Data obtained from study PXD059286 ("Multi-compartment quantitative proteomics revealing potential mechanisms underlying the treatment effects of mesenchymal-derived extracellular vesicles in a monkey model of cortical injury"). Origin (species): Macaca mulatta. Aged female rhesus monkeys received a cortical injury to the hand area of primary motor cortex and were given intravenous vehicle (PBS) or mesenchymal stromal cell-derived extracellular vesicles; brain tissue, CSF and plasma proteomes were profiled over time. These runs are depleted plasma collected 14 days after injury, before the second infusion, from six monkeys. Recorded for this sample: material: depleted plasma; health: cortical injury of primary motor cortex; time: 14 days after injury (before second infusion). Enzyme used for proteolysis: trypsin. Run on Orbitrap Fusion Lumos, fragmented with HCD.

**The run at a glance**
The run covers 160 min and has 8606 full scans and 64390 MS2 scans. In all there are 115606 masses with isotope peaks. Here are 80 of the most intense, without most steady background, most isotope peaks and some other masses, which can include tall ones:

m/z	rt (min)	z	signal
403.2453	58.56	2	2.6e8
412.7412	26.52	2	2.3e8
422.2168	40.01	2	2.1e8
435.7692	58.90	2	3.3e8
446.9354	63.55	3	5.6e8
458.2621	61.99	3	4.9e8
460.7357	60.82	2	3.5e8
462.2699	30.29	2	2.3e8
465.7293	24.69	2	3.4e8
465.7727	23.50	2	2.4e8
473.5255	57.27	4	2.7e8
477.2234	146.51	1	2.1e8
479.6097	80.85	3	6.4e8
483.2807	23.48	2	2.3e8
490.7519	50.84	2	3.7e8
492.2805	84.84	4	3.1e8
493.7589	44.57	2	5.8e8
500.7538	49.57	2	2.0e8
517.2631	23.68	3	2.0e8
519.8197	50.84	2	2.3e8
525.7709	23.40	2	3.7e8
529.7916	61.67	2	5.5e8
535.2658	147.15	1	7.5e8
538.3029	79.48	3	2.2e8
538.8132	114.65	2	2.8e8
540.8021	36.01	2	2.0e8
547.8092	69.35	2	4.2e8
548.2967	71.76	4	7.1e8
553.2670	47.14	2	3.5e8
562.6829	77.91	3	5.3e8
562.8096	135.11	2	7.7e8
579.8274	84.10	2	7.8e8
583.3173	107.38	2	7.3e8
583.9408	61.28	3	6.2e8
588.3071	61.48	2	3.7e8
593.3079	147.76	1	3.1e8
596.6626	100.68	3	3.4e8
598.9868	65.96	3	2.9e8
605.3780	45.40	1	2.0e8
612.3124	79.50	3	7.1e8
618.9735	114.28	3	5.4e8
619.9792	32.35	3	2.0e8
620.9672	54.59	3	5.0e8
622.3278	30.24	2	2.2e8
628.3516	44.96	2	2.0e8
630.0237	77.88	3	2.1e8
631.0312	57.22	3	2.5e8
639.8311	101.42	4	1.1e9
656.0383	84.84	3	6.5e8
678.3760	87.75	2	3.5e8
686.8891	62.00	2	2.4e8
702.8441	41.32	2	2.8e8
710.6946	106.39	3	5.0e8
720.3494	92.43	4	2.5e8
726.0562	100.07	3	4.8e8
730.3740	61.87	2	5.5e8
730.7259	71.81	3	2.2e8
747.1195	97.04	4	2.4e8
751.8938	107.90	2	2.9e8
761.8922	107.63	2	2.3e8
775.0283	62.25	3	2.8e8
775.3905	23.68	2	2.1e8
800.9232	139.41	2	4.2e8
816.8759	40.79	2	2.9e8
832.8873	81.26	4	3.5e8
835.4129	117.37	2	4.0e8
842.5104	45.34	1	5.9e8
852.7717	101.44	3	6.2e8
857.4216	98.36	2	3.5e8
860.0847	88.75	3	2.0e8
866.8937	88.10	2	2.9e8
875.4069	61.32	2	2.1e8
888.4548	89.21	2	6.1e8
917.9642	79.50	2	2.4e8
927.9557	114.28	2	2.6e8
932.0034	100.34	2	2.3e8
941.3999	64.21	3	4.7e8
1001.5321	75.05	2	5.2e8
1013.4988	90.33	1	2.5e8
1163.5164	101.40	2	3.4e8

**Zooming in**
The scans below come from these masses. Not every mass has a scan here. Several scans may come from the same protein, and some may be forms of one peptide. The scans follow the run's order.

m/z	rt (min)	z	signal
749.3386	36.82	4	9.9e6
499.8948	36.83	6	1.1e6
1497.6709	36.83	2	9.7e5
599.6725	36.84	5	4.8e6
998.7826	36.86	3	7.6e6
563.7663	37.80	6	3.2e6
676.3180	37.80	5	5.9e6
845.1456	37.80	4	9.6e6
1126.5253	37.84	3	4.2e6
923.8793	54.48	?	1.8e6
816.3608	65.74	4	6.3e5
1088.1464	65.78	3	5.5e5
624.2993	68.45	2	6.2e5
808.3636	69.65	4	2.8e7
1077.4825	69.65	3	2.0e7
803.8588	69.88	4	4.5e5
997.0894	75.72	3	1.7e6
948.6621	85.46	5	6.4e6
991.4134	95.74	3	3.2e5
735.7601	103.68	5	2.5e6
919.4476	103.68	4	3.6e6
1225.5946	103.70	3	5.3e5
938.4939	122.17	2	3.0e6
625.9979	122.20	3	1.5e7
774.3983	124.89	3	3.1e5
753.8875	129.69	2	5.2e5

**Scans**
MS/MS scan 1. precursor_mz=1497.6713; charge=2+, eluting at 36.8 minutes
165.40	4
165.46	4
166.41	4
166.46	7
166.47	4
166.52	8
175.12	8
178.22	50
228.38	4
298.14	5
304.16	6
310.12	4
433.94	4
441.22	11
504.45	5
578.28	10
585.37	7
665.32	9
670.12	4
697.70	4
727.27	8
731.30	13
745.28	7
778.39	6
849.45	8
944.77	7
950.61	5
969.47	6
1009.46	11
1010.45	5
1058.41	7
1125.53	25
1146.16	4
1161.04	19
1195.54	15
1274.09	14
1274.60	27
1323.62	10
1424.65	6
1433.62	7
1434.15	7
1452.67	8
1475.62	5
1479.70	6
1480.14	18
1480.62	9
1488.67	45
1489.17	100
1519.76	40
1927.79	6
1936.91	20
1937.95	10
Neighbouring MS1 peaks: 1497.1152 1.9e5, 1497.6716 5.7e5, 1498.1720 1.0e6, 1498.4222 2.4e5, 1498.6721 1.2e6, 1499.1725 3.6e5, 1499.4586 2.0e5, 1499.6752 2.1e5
Marked peaks: 1489.17 = precursor-NH3^2 | 1488.67 = precursor-H2O^2 | 1519.76 = y12 | 1274.60 = y21^2 M+1 | 1125.53 = y18^2 | 1936.91 = y15 | 1161.04 = y19^2 | 1195.54 = y9 | 1274.09 = y21^2 | 731.30 = int. PTDEC[Carbamidomethyl]K | 441.22 = y3 | 1009.46 = y8 | 1323.62 = y10 | 578.28 = y4 | 665.32 = y5 | 175.12 = y1 | 849.45 = y7 | 727.27 = b7-H2O | 745.28 = b7 | 1058.41 = b10 | 1424.65 = y24-NH3^2 | 304.16 = y2 | 778.39 = y6 | 298.14 = int. PEA
Best hit: EGTC[Carbamidomethyl]PEAPTDEC[Carbamidomethyl]KPVKWC[Carbamidomethyl]ALSHHER (prob. 0.99)

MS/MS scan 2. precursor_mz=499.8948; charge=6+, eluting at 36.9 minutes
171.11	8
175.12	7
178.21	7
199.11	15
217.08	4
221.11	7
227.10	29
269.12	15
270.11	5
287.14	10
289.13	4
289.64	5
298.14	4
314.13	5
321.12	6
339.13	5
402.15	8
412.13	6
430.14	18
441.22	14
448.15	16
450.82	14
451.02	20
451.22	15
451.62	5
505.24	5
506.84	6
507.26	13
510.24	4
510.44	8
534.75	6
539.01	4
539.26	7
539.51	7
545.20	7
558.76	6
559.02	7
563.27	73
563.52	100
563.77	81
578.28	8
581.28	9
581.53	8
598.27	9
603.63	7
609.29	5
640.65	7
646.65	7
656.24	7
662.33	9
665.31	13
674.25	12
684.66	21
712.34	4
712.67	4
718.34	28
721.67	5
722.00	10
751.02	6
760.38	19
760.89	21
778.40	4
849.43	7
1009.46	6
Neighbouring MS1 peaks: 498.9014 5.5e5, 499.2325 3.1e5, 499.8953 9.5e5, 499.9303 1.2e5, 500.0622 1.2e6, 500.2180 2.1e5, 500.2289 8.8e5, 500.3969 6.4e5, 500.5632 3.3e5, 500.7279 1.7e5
Same neutral mass as scan 1, in a different charge state and at about the same time. The peaks in common include that scan's y1, y3, y4, y5, y6, y7 and y8.
Marked peaks: 718.34 = y17^3 | 684.66 = y16^3 | 760.89 = y12^2 M+1 | 760.38 = y12^2 | 430.14 = b4-H2O | 448.15 = b4 | 441.22 = y3 | 507.26 = y12^3 | 665.31 = y5 | 674.25 = b6 | 287.14 = y2-NH3 | 598.27 = y9^2 | 662.33 = y10^2 | 578.28 = y4 | 175.12 = y1 | 849.43 = y7 | 221.11 = y3^2 | 656.24 = b6-H2O | 545.20 = b5 | 1009.46 = y8 | 314.13 = int. PTD | 505.24 = y8^2 | 289.64 = y4^2 | 270.11 = b3-H2O | 298.14 = int. PEA | 778.40 = y6
Best hit: EGTC[Carbamidomethyl]PEAPTDEC[Carbamidomethyl]KPVKWC[Carbamidomethyl]ALSHHER (prob. 0.99)

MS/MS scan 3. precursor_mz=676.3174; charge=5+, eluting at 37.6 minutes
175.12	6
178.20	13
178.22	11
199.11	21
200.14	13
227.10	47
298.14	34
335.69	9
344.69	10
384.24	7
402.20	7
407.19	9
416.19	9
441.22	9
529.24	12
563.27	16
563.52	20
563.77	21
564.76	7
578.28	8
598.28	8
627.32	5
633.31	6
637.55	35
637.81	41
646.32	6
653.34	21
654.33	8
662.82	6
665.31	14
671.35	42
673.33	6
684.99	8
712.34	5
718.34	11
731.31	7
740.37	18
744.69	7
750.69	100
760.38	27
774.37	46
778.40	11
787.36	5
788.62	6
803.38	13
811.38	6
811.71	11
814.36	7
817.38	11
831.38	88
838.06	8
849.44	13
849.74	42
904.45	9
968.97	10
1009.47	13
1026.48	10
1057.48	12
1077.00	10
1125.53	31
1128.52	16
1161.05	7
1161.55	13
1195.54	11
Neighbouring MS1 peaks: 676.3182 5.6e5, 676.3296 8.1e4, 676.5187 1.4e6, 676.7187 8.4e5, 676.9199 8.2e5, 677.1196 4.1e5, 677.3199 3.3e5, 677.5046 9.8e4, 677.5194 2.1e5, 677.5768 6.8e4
Against scan 1, this peptide measures about 383.22 Da heavier. Shared peaks include scan 1's y4, y5, y6, y7, y8, y9, y18^2 and y19^2. Moved by the same mass: scan 1's b7 to 1128.52 (b10 here).
Marked peaks: 750.69 = y18^3 | 831.38 = b7 | 227.10 = int. PE | 774.37 = y19^3 | 849.74 = y21^3 | 671.35 = b6 | 298.14 = int. PEA | 1125.53 = y18^2 | 760.38 = y12^2 | 653.34 = b6-H2O | 199.11 = int. PT | 1128.52 = b10 | 665.31 = y5 | 849.44 = y7 | 200.14 = a2 | 1161.55 = y19^2 M+1 | 803.38 = a7 | 1009.47 = y8 | 1057.48 = b9 | 529.24 = b9^2 | 718.34 = y17^3 | 817.38 = y20^3 | 1195.54 = y9 | 778.40 = y6 | 1026.48 = y16^2 | 968.97 = y15^2 | 1077.00 = y17^2 | 407.19 = b7-H2O^2 | 904.45 = y14^2 | 416.19 = b7^2 | 441.22 = y3 | 598.28 = y9^2 | 578.28 = y4 | 1161.05 = y19^2 | 814.36 = b7-NH3 | 384.24 = b3 | 731.31 = int. PTDEC[Carbamidomethyl]K | 564.76 = b10^2 | 175.12 = y1 | 646.32 = y15^3
Best hit: NLREGTC[Carbamidomethyl]PEAPTDEC[Carbamidomethyl]KPVKWC[Carbamidomethyl]ALSHHER (prob. 0.99)

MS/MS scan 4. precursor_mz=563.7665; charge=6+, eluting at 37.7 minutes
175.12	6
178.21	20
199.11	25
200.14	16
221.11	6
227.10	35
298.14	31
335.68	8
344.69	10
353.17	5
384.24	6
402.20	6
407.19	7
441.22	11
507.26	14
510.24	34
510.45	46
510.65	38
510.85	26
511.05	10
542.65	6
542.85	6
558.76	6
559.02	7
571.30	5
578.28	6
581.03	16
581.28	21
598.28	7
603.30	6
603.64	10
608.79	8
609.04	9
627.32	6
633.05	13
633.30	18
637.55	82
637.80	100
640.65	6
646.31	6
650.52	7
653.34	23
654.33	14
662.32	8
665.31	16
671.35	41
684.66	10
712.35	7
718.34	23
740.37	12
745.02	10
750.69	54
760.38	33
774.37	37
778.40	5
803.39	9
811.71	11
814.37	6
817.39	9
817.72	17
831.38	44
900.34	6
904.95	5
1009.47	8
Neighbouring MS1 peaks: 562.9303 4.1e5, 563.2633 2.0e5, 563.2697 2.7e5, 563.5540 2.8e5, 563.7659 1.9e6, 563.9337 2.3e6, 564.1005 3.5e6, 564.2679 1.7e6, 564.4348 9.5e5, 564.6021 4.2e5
The same neutral mass as scan 3, at another charge and at about the same time. The peaks in common include scan 3's y8, y9^2, y12^2, y15^3, y17^3, y18^3, y19^3 and y20^3.
Marked peaks: 750.69 = y18^3 | 831.38 = b7 | 671.35 = b6 | 774.37 = y19^3 | 760.38 = y12^2 | 298.14 = int. PEA | 653.34 = b6-H2O | 718.34 = y17^3 | 817.72 = y20^3 M+1 | 200.14 = a2 | 665.31 = y5 | 507.26 = y12^3 | 441.22 = y3 | 603.64 = y14^3 M+1 | 684.66 = y16^3 | 803.39 = a7 | 817.39 = y20^3 | 662.32 = y10^2 | 1009.47 = y8 | 407.19 = b7-H2O^2 | 598.28 = y9^2 | 578.28 = y4 | 646.31 = y15^3 | 384.24 = b3 | 175.12 = y1 | 603.30 = y14^3 | 221.11 = y3^2 | 778.40 = y6
Best hit: NLREGTC[Carbamidomethyl]PEAPTDEC[Carbamidomethyl]KPVKWC[Carbamidomethyl]ALSHHER (prob. 0.99)

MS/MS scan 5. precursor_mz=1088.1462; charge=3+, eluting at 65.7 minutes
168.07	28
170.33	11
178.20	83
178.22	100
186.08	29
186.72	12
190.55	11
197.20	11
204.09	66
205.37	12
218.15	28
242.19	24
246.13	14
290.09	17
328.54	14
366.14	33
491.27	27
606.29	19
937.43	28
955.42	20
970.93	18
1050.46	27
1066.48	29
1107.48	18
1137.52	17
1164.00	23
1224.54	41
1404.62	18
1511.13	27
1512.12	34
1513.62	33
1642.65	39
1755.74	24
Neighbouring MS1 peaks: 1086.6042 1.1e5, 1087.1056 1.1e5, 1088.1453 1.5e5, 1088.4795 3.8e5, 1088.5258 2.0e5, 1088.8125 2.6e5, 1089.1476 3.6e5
Marked peaks: 1224.54 = y11 | 1642.65 = y14 | 1513.62 = y13 | 1066.48 = y9 | 937.43 = y8 | 218.15 = y2 | 1511.13 = y26^2 | 1050.46 = b8 | 491.27 = y4 | 1755.74 = y15 | 242.19 = b2 | 955.42 = b16^2 | 606.29 = y5 | 970.93 = y17^2 | 1137.52 = y10
Best hit: LKC[Carbamidomethyl]DEW[Dioxidation]SVNSAGKIEC[Carbamidomethyl]ESAETTEDC[Carbamidomethyl]IAK (prob. 0.80)

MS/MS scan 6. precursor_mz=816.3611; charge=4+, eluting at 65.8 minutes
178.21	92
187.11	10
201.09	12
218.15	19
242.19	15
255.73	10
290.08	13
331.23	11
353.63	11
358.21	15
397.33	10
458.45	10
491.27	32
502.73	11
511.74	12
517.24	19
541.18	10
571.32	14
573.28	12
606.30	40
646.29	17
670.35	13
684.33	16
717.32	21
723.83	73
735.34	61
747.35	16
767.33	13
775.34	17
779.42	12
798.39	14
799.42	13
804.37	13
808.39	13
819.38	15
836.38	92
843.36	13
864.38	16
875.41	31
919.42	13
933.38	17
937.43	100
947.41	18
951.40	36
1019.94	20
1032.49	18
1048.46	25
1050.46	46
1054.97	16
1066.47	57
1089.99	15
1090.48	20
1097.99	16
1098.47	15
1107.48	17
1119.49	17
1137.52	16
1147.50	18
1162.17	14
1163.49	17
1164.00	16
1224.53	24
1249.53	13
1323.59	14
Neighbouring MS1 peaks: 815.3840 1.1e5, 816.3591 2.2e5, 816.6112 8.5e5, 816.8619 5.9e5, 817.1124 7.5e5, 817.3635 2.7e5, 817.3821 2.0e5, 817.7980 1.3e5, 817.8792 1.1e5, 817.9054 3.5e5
Marked peaks: 937.43 = y8 | 836.38 = y7 | 735.34 = y6 | 1066.47 = y9 | 1050.46 = b8 | 606.30 = y5 | 951.40 = b7 | 491.27 = y4 | 875.41 = b15^2 | 1048.46 = y9-H2O | 1224.53 = y11 | 717.32 = y6-H2O | 1090.48 = b19-NH3^2 | 1019.94 = b17^2 | 517.24 = b4 | 218.15 = y2 | 1147.50 = y21-H2O^2 | 646.29 = b5 | 933.38 = b7-H2O | 1163.49 = b20^2 | 1119.49 = y10-H2O | 1097.99 = y20-H2O^2 | 1137.52 = y10 | 1054.97 = b18-NH3^2 | 1089.99 = b19-H2O^2 | 1098.47 = y20-NH3^2 | 242.19 = b2 | 843.36 = b22^3 | 919.42 = y8-H2O | 290.08 = int. EC[Carbamidomethyl] | 201.09 = int. AE | 331.23 = y3 | 187.11 = int. SV
Best hit: LKC[Carbamidomethyl]DEW[Dioxidation]SVNSAGKIEC[Carbamidomethyl]ESAETTEDC[Carbamidomethyl]IAK (prob. 0.85)

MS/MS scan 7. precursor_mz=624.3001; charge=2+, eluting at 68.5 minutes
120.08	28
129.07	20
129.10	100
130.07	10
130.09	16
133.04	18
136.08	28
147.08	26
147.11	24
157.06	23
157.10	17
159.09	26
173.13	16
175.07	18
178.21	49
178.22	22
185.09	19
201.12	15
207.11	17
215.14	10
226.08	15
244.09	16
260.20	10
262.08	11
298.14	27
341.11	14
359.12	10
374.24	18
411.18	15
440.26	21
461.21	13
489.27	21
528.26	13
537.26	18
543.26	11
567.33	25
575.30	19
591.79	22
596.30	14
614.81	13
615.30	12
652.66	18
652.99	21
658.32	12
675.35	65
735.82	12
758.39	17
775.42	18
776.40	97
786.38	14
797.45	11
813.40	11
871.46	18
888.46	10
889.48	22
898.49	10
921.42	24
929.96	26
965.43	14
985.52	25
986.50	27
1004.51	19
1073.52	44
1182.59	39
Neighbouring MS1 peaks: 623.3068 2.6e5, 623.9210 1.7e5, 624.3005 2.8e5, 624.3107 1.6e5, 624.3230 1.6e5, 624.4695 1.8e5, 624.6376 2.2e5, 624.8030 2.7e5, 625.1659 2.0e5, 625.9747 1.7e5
Marked peaks: 129.10 = y1-H2O | 776.40 = y6 | 675.35 = y5 | 1073.52 = y9 | 986.50 = y8-H2O | 298.14 = int. S[Dehydrated]DL | 147.08 = a2 | 159.09 = imm. W | 147.11 = y1 | 157.06 = b2-H2O | 889.48 = y7 | 489.27 = y4 | 1004.51 = y8 | 537.26 = y9^2 | 374.24 = y3 | 175.07 = b2 | 871.46 = y7-H2O | 758.39 = y6-H2O | 130.09 = y1-NH3 | 244.09 = b3 | 226.08 = b3-H2O | 341.11 = b4-H2O | 528.26 = y9-H2O^2 | 658.32 = y5-NH3 | 615.30 = precursor-H2O^2 | 359.12 = b4 | 215.14 = int. LT | 260.20 = y2
Best hit: SSS[Dehydrated]DLTWDNLK (prob. 0.70); else SSSD[Dehydrated]LTWDNLK (prob. 0.20)
The peaks do not settle the modification site.

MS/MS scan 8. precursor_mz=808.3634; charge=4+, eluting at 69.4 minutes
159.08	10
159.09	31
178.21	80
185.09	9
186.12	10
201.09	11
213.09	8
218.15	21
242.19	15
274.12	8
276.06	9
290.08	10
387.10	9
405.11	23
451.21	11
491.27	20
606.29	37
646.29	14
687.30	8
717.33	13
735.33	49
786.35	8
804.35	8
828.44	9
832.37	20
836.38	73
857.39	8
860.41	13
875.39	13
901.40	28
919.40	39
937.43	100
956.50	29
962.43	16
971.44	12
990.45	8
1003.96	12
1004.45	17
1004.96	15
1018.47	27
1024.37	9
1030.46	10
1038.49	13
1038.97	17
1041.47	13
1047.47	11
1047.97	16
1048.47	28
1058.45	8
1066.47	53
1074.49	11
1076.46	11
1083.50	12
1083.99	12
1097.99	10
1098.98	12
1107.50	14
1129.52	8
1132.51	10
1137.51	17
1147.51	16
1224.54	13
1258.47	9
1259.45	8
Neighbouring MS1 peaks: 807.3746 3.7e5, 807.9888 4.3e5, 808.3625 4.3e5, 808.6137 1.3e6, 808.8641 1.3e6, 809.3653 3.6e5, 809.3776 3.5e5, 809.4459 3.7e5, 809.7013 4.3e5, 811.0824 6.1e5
Relative to scan 6, the neutral mass is about 31.99 Da lighter. The peaks in common include scan 6's y4, y5, y6, y7, y8, y9, y10 and y11. Shifted by that mass, divided by the ion's charge: scan 6's b7 to 919.40, b8 to 1018.47, b17^2 to 1003.96, b20^2 to 1147.51.
Marked peaks: 937.43 = y8 | 836.38 = y7 | 1066.47 = y9 | 735.33 = y6 | 919.40 = b7 | 606.29 = y5 | 159.09 = imm. W | 901.40 = b7-H2O | 1048.47 = y9-H2O | 1018.47 = b8 | 405.11 = int. C[Carbamidomethyl]DE | 218.15 = y2 | 491.27 = y4 | 832.37 = b6 | 1137.51 = y10 | 1038.97 = b18-NH3^2 | 1047.97 = b18^2 M+1 | 962.43 = y17-NH3^2 | 1147.51 = b20^2 | 242.19 = b2 | 646.29 = b5 | 1224.54 = y11 | 717.33 = y6-H2O | 1041.47 = y19-NH3^2 | 1003.96 = b17^2 | 1047.47 = b18^2 | 201.09 = int. AE | 451.21 = b7-H2O^2 | 290.08 = int. EC[Carbamidomethyl] | 1097.99 = y20-H2O^2 | 186.12 = int. GK | 159.08 = int. SA | 1132.51 = b9 | 276.06 = int. C[Carbamidomethyl]D | 387.10 = int. C[Carbamidomethyl]DE-H2O | 274.12 = int. WS
Best hit: LKC[Carbamidomethyl]DEWSVNSAGKIEC[Carbamidomethyl]ESAETTEDC[Carbamidomethyl]IAK (prob. 0.99)

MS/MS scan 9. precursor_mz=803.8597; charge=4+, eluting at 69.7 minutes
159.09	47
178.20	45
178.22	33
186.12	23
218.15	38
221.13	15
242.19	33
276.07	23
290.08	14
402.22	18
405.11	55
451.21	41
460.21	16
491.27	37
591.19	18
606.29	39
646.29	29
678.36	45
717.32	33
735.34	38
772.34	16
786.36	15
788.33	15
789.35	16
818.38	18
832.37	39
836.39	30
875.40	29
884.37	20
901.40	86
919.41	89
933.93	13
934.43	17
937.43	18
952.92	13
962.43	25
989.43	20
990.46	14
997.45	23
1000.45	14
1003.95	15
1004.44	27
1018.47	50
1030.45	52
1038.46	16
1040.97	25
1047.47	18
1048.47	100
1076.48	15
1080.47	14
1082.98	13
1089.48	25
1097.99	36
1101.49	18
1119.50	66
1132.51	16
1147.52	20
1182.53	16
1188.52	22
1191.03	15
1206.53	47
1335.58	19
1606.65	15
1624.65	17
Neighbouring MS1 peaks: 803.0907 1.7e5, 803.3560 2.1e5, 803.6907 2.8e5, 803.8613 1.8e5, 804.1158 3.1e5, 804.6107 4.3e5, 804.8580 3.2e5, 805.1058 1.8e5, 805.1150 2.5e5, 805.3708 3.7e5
Against scan 8, this peptide measures about 18.01 Da lighter. Recurring here: that scan's b17^2, b18^2, y2, y4, y5, y6, y7 and y8. Shifted by that mass: that scan's y9 to 1048.47, y10 to 1119.50, y11 to 1206.53.
Marked peaks: 1048.47 = y9 | 919.41 = b7 | 1119.50 = y10 | 405.11 = int. C[Carbamidomethyl]DE | 1030.45 = y9-H2O | 1018.47 = b8 | 1206.53 = y11 | 159.09 = imm. W | 606.29 = y5 | 832.37 = b6 | 218.15 = y2 | 735.34 = y6 | 491.27 = y4 | 1097.99 = y20^2 | 242.19 = b2 | 717.32 = y6-H2O | 836.39 = y7 | 646.29 = b5 | 1040.97 = y19^2 | 1089.48 = y20-NH3^2 | 276.07 = int. C[Carbamidomethyl]D | 186.12 = int. GK | 997.45 = y18^2 | 1188.52 = y11-H2O | 1147.52 = y21^2 | 1335.58 = y12 | 1101.49 = y10-H2O | 818.38 = y7-H2O | 402.22 = b3 | 937.43 = y8 | 591.19 = int. C[Carbamidomethyl]DEW | 1047.47 = b18^2 | 1624.65 = y14 | 1132.51 = b9 | 460.21 = b7^2 | 1182.53 = y22-NH3^2 | 1038.46 = b18-H2O^2 | 1003.95 = b17^2 | 1191.03 = y22^2 | 1606.65 = y14-H2O | 290.08 = int. EC[Carbamidomethyl] | 1000.45 = b8-H2O | 1082.98 = b19^2 | 952.92 = y17-H2O^2
Best hit: LKC[Carbamidomethyl]DEWSVNSAGKIEC[Carbamidomethyl]ESAE[Dehydrated]TTEDC[Carbamidomethyl]IAK (prob. 0.90)

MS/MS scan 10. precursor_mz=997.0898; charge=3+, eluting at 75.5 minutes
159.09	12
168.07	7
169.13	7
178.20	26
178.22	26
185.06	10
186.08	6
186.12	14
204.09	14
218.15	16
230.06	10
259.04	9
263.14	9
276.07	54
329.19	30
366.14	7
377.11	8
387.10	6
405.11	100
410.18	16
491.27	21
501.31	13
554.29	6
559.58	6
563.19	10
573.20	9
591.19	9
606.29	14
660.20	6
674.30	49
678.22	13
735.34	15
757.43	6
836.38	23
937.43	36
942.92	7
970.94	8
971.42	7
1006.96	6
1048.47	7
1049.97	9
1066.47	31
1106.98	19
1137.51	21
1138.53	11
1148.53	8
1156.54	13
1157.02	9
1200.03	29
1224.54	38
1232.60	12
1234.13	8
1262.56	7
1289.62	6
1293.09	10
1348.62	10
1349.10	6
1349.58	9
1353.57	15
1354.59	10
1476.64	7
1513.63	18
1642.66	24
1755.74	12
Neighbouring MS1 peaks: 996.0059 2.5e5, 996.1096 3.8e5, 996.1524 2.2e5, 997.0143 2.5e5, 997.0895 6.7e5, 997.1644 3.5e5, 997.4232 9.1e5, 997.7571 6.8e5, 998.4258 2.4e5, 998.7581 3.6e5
Against scan 8, this peptide measures about 241.18 Da lighter. The peaks in common include scan 8's y4, y5, y6, y7, y8, y9, y10 and y11. Shifted by that mass: scan 8's b5 to 405.11 (b3 here), b6 to 591.19 (b4 here), b7 to 678.22 (b5 here).
Marked peaks: 405.11 = b3 | 276.07 = b2 | 674.30 = b12^2 | 1224.54 = y11 | 937.43 = y8 | 1066.47 = y9 | 1200.03 = y22^2 | 1642.66 = y14 | 836.38 = y7 | 491.27 = y4 | 1137.51 = y10 | 1106.98 = y20^2 | 1513.63 = y13 | 218.15 = y2 | 410.18 = y7-NH3^2 | 1353.57 = y12 | 735.34 = y6 | 186.12 = int. GK | 606.29 = y5 | 678.22 = b5 | 1156.54 = y21^2 | 1755.74 = y15 | 159.09 = imm. W | 1293.09 = y23^2 | 563.19 = a4 | 1348.62 = y24-H2O^2 | 591.19 = b4 | 1049.97 = y19^2 | 970.94 = y17^2 | 377.11 = a3 | 1476.64 = b13 | 1048.47 = y9-H2O | 1349.10 = y24-NH3^2 | 387.10 = b3-H2O | 660.20 = b5-H2O
Best hit: C[Carbamidomethyl]DEWSVNSAGKIEC[Carbamidomethyl]ESAETTEDC[Carbamidomethyl]IAK (prob. 0.99)

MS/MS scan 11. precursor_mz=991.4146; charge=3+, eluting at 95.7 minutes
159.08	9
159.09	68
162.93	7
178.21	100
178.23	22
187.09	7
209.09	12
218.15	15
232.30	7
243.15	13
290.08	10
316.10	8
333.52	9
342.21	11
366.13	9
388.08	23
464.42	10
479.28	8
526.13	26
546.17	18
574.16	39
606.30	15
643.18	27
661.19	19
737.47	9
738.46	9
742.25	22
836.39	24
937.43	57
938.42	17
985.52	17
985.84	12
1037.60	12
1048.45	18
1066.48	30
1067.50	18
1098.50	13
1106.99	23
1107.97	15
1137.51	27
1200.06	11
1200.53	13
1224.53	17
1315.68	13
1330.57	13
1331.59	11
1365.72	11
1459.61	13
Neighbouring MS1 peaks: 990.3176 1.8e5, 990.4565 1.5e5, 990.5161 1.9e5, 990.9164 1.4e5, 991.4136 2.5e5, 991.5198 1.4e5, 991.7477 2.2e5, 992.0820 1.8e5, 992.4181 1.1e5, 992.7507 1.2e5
Against scan 10, this peptide measures about 17.03 Da lighter. Shared peaks include scan 10's y2, y5, y7, y8, y9, y10, y11 and y20^2. Shifted by that mass: scan 10's b3 to 388.08, b4 to 574.16, b5 to 661.19, b13 to 1459.61.
Marked peaks: 159.09 = imm. W | 937.43 = y8 | 574.16 = b4 | 1066.48 = y9 | 643.18 = b5-H2O | 1137.51 = y10 | 836.39 = y7 | 1106.99 = y20^2 | 388.08 = b3 | 742.25 = b6-H2O | 661.19 = b5 | 1048.45 = y9-H2O | 546.17 = a4 | 1224.53 = y11 | 606.30 = y5 | 218.15 = y2 | 1330.57 = b12 | 1459.61 = b13 | 290.08 = int. EC[Carbamidomethyl] | 159.08 = int. SA
Best hit: C[Pyro-carbamidomethyl]DEWSVNSAGKIEC[Carbamidomethyl]ESAETTEDC[Carbamidomethyl]IAK (prob. 0.70)

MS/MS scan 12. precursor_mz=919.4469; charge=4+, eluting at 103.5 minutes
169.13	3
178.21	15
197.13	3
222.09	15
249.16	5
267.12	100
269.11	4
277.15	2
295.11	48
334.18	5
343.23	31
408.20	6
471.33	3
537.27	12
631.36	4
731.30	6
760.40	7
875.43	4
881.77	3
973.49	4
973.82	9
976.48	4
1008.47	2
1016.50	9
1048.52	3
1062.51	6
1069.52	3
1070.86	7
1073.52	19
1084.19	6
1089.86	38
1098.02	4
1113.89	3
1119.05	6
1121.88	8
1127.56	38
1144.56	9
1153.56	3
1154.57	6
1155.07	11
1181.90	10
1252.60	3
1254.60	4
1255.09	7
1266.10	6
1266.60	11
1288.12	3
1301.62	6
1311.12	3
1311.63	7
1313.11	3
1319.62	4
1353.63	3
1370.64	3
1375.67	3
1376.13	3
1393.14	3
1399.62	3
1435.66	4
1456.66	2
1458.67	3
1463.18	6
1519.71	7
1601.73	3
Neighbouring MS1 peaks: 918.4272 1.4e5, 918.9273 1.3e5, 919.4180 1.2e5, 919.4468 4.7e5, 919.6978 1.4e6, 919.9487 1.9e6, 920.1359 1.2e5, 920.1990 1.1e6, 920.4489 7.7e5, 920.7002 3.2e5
Marked peaks: 267.12 = a2 | 295.11 = b2 | 1127.56 = y29^3 | 1089.86 = y28^3 | 343.23 = y3 | 1073.52 = y9 | 537.27 = y9^2 | 1266.60 = b21^2 M+1 | 1181.90 = y30^3 | 973.82 = y25^3 M+1 | 1144.56 = y10 | 1016.50 = y26^3 | 1070.86 = y27^3 | 760.40 = y6 | 408.20 = b3 | 1301.62 = b22^2 | 1266.10 = b21^2 | 731.30 = int. PTDEC[Carbamidomethyl]K | 249.16 = int. YL-CO | 334.18 = int. YLG | 973.49 = y25^3 | 976.48 = y8 | 631.36 = y5 | 875.43 = y7 | 1353.63 = y12-NH3 | 197.13 = int. PV | 1370.64 = y12 | 169.13 = int. PV-CO | 471.33 = y4 | 277.15 = int. YL
Best hit: MYLGYEYITAIRNLREGTC[Carbamidomethyl]PEAPTDEC[Carbamidomethyl]KPVK (prob. 0.99)

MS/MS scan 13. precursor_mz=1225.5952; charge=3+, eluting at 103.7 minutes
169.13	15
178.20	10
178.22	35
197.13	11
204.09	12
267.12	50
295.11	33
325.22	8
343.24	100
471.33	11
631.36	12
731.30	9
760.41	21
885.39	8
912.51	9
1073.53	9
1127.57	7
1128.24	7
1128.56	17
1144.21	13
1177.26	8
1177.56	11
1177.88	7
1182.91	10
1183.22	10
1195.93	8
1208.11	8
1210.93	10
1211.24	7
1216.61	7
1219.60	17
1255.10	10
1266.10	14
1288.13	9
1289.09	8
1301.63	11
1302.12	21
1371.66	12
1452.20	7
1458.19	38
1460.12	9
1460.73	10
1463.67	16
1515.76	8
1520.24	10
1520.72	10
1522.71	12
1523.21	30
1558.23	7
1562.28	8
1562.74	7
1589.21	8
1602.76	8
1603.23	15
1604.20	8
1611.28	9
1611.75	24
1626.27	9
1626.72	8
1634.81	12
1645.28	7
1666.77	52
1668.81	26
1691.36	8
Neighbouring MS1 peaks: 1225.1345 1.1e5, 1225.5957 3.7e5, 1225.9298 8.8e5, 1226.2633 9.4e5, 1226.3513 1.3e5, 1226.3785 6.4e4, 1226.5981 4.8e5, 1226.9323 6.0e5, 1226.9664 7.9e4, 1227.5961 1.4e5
Same neutral mass as scan 12, in a different charge state and at about the same time. Recurring here: scan 12's b2, b21^2, b22^2, y3, y4, y5, y6 and y9.
Marked peaks: 343.24 = y3 | 1666.77 = b28^2 | 267.12 = a2 | 1458.19 = b25^2 | 295.11 = b2 | 1523.21 = b26^2 M+1 | 760.41 = y6 | 1302.12 = b22^2 M+1 | 1219.60 = precursor-H2O^3 | 169.13 = int. PV-CO | 1266.10 = b21^2 | 1522.71 = b26^2 | 631.36 = y5 | 471.33 = y4 | 197.13 = int. PV | 1301.63 = b22^2 | 1073.53 = y9 | 731.30 = int. PTDEC[Carbamidomethyl]K | 1515.76 = y26-NH3^2 | 325.22 = y3-H2O
Best hit: MYLGYEYITAIRNLREGTC[Carbamidomethyl]PEAPTDEC[Carbamidomethyl]KPVK (prob. 0.60)

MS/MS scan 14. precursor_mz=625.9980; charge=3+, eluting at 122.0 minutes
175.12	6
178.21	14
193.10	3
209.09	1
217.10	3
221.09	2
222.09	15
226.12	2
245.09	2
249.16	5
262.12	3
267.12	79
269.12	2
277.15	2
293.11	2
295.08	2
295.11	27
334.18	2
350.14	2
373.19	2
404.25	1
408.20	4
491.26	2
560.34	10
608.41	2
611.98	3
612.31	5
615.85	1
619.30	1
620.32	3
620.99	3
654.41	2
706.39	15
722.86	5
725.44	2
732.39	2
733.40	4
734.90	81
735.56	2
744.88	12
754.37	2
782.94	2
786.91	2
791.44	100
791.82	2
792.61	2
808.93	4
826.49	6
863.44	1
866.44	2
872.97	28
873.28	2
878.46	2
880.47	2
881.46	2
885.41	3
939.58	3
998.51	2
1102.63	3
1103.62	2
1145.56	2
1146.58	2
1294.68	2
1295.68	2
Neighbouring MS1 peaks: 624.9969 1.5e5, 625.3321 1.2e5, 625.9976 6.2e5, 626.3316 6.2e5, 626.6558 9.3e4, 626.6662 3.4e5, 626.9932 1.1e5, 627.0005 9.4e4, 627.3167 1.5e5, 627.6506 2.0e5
Marked peaks: 791.44 = y13^2 | 734.90 = y12^2 | 267.12 = a2 | 872.97 = y14^2 | 295.11 = b2 | 706.39 = y11^2 | 560.34 = y9^2 | 175.12 = y1 | 826.49 = y7-NH3 | 249.16 = int. YL-CO | 408.20 = b3 | 1102.63 = y9-NH3 | 939.58 = y8-NH3 | 193.10 = int. GY-CO | 620.32 = precursor-NH3^3 | 725.44 = y6-NH3 | 334.18 = int. YLG | 221.09 = int. GY | 293.11 = int. YE | 350.14 = int. GYE | 277.15 = int. YL | 615.85 = y10-H2O^2
Best hit: MYLGYEYITAIRNLR (prob. 0.90)

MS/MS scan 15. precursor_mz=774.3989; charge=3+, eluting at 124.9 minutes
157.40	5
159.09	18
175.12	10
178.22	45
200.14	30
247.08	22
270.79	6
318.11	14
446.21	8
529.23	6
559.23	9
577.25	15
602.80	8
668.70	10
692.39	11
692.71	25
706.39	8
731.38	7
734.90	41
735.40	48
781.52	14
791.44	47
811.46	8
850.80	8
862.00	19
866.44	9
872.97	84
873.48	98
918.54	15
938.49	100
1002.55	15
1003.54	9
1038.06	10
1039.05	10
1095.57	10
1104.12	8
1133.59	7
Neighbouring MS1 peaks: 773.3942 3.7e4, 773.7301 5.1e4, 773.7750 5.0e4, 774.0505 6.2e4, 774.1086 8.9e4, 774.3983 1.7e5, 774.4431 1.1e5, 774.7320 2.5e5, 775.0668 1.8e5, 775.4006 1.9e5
Against scan 14, this peptide measures about 445.20 Da heavier. The peaks in common include scan 14's y1, y11^2, y12^2, y13^2 and y14^2.
Marked peaks: 938.49 = y15^2 | 873.48 = y14^2 M+1 | 872.97 = y14^2 | 735.40 = y12^2 M+1 | 791.44 = y13^2 | 734.90 = y12^2 | 200.14 = int. AK | 247.08 = b2 | 1002.55 = y16^2 | 577.25 = b5 | 318.11 = b3 | 175.12 = y1 | 668.70 = y16^3 | 1038.06 = y17^2 | 1095.57 = y18^2 | 559.23 = b5-H2O | 446.21 = b4 | 706.39 = y11^2
Best hit: MDAKMYLGYEYITAIRNLR (prob. 0.99)

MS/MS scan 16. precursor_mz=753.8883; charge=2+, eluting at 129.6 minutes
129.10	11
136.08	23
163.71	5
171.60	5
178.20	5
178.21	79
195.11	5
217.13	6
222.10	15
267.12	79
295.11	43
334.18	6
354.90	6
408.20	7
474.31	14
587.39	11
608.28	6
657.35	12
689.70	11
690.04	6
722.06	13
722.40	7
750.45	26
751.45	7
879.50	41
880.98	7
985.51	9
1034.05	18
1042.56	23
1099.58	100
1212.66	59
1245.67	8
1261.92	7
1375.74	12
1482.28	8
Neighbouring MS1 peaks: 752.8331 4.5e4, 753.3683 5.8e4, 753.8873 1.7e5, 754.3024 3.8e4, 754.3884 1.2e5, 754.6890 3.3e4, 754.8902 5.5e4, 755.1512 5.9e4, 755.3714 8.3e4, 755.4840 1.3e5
Marked peaks: 1099.58 = y9 | 267.12 = a2 | 1212.66 = y10 | 295.11 = b2 | 879.50 = y7 | 750.45 = y6 | 1042.56 = y8 | 136.08 = imm. Y | 474.31 = y4 | 1375.74 = y11 | 587.39 = y5 | 408.20 = b3 | 334.18 = int. YLG
Best hit: MYLGYEYITAIR[Methyl] (prob. 0.85)

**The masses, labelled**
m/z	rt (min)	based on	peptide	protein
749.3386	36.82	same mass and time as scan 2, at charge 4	EGTC[Carbamidomethyl]PEAPTDEC[Carbamidomethyl]KPVKWC[Carbamidomethyl]ALSHHER	Serotransferrin (A0A5K1UJL3)
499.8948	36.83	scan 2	EGTC[Carbamidomethyl]PEAPTDEC[Carbamidomethyl]KPVKWC[Carbamidomethyl]ALSHHER	Serotransferrin (A0A5K1UJL3)
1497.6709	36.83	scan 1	EGTC[Carbamidomethyl]PEAPTDEC[Carbamidomethyl]KPVKWC[Carbamidomethyl]ALSHHER	Serotransferrin (A0A5K1UJL3)
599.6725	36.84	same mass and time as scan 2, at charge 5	EGTC[Carbamidomethyl]PEAPTDEC[Carbamidomethyl]KPVKWC[Carbamidomethyl]ALSHHER	Serotransferrin (A0A5K1UJL3)
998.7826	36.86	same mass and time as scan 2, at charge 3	EGTC[Carbamidomethyl]PEAPTDEC[Carbamidomethyl]KPVKWC[Carbamidomethyl]ALSHHER	Serotransferrin (A0A5K1UJL3)
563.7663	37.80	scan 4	NLREGTC[Carbamidomethyl]PEAPTDEC[Carbamidomethyl]KPVKWC[Carbamidomethyl]ALSHHER	Serotransferrin (A0A5K1UJL3)
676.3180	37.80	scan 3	NLREGTC[Carbamidomethyl]PEAPTDEC[Carbamidomethyl]KPVKWC[Carbamidomethyl]ALSHHER	Serotransferrin (A0A5K1UJL3)
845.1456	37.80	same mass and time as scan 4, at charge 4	NLREGTC[Carbamidomethyl]PEAPTDEC[Carbamidomethyl]KPVKWC[Carbamidomethyl]ALSHHER	Serotransferrin (A0A5K1UJL3)
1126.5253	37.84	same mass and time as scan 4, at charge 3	NLREGTC[Carbamidomethyl]PEAPTDEC[Carbamidomethyl]KPVKWC[Carbamidomethyl]ALSHHER	Serotransferrin (A0A5K1UJL3)
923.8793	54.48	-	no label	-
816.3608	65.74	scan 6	LKC[Carbamidomethyl]DEW[Dioxidation]SVNSAGKIEC[Carbamidomethyl]ESAETTEDC[Carbamidomethyl]IAK	Serotransferrin (A0A5K1UJL3)
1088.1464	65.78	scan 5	LKC[Carbamidomethyl]DEW[Dioxidation]SVNSAGKIEC[Carbamidomethyl]ESAETTEDC[Carbamidomethyl]IAK (uncertain)	Serotransferrin (A0A5K1UJL3), if the peptide is right
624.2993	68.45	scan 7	SSS[Dehydrated]DLTWDNLK (site uncertain)	Serotransferrin (A0A5K1UJL3)
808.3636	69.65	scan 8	LKC[Carbamidomethyl]DEWSVNSAGKIEC[Carbamidomethyl]ESAETTEDC[Carbamidomethyl]IAK	Serotransferrin (A0A5K1UJL3)
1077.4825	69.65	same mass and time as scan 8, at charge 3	LKC[Carbamidomethyl]DEWSVNSAGKIEC[Carbamidomethyl]ESAETTEDC[Carbamidomethyl]IAK	Serotransferrin (A0A5K1UJL3)
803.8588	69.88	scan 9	LKC[Carbamidomethyl]DEWSVNSAGKIEC[Carbamidomethyl]ESAE[Dehydrated]TTEDC[Carbamidomethyl]IAK	Serotransferrin (A0A5K1UJL3)
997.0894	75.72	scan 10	C[Carbamidomethyl]DEWSVNSAGKIEC[Carbamidomethyl]ESAETTEDC[Carbamidomethyl]IAK	Serotransferrin (A0A5K1UJL3)
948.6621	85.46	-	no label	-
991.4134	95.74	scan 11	C[Pyro-carbamidomethyl]DEWSVNSAGKIEC[Carbamidomethyl]ESAETTEDC[Carbamidomethyl]IAK (uncertain)	Serotransferrin (A0A5K1UJL3), if the peptide is right
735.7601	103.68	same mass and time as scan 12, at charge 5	MYLGYEYITAIRNLREGTC[Carbamidomethyl]PEAPTDEC[Carbamidomethyl]KPVK	Serotransferrin (A0A5K1UJL3)
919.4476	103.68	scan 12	MYLGYEYITAIRNLREGTC[Carbamidomethyl]PEAPTDEC[Carbamidomethyl]KPVK	Serotransferrin (A0A5K1UJL3)
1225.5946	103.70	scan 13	MYLGYEYITAIRNLREGTC[Carbamidomethyl]PEAPTDEC[Carbamidomethyl]KPVK (uncertain)	Serotransferrin (A0A5K1UJL3), if the peptide is right
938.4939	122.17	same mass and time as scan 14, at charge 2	MYLGYEYITAIRNLR	Serotransferrin (A0A5K1UJL3)
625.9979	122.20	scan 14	MYLGYEYITAIRNLR	Serotransferrin (A0A5K1UJL3)
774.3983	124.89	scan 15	MDAKMYLGYEYITAIRNLR	Serotransferrin (A0A5K1UJL3)
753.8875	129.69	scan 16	MYLGYEYITAIR[Methyl]	Serotransferrin (A0A5K1UJL3)

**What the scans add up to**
- Scans 1, 2, 3, 4, 6, 7, 8, 9, 10, 12, 14, 15 and 16: 9 peptides of Serotransferrin (TF, A0A5K1UJL3). These scans cover residues 328-399 and 454-464 of its 698 residues. Scans 5, 11 and 13 may belong here too.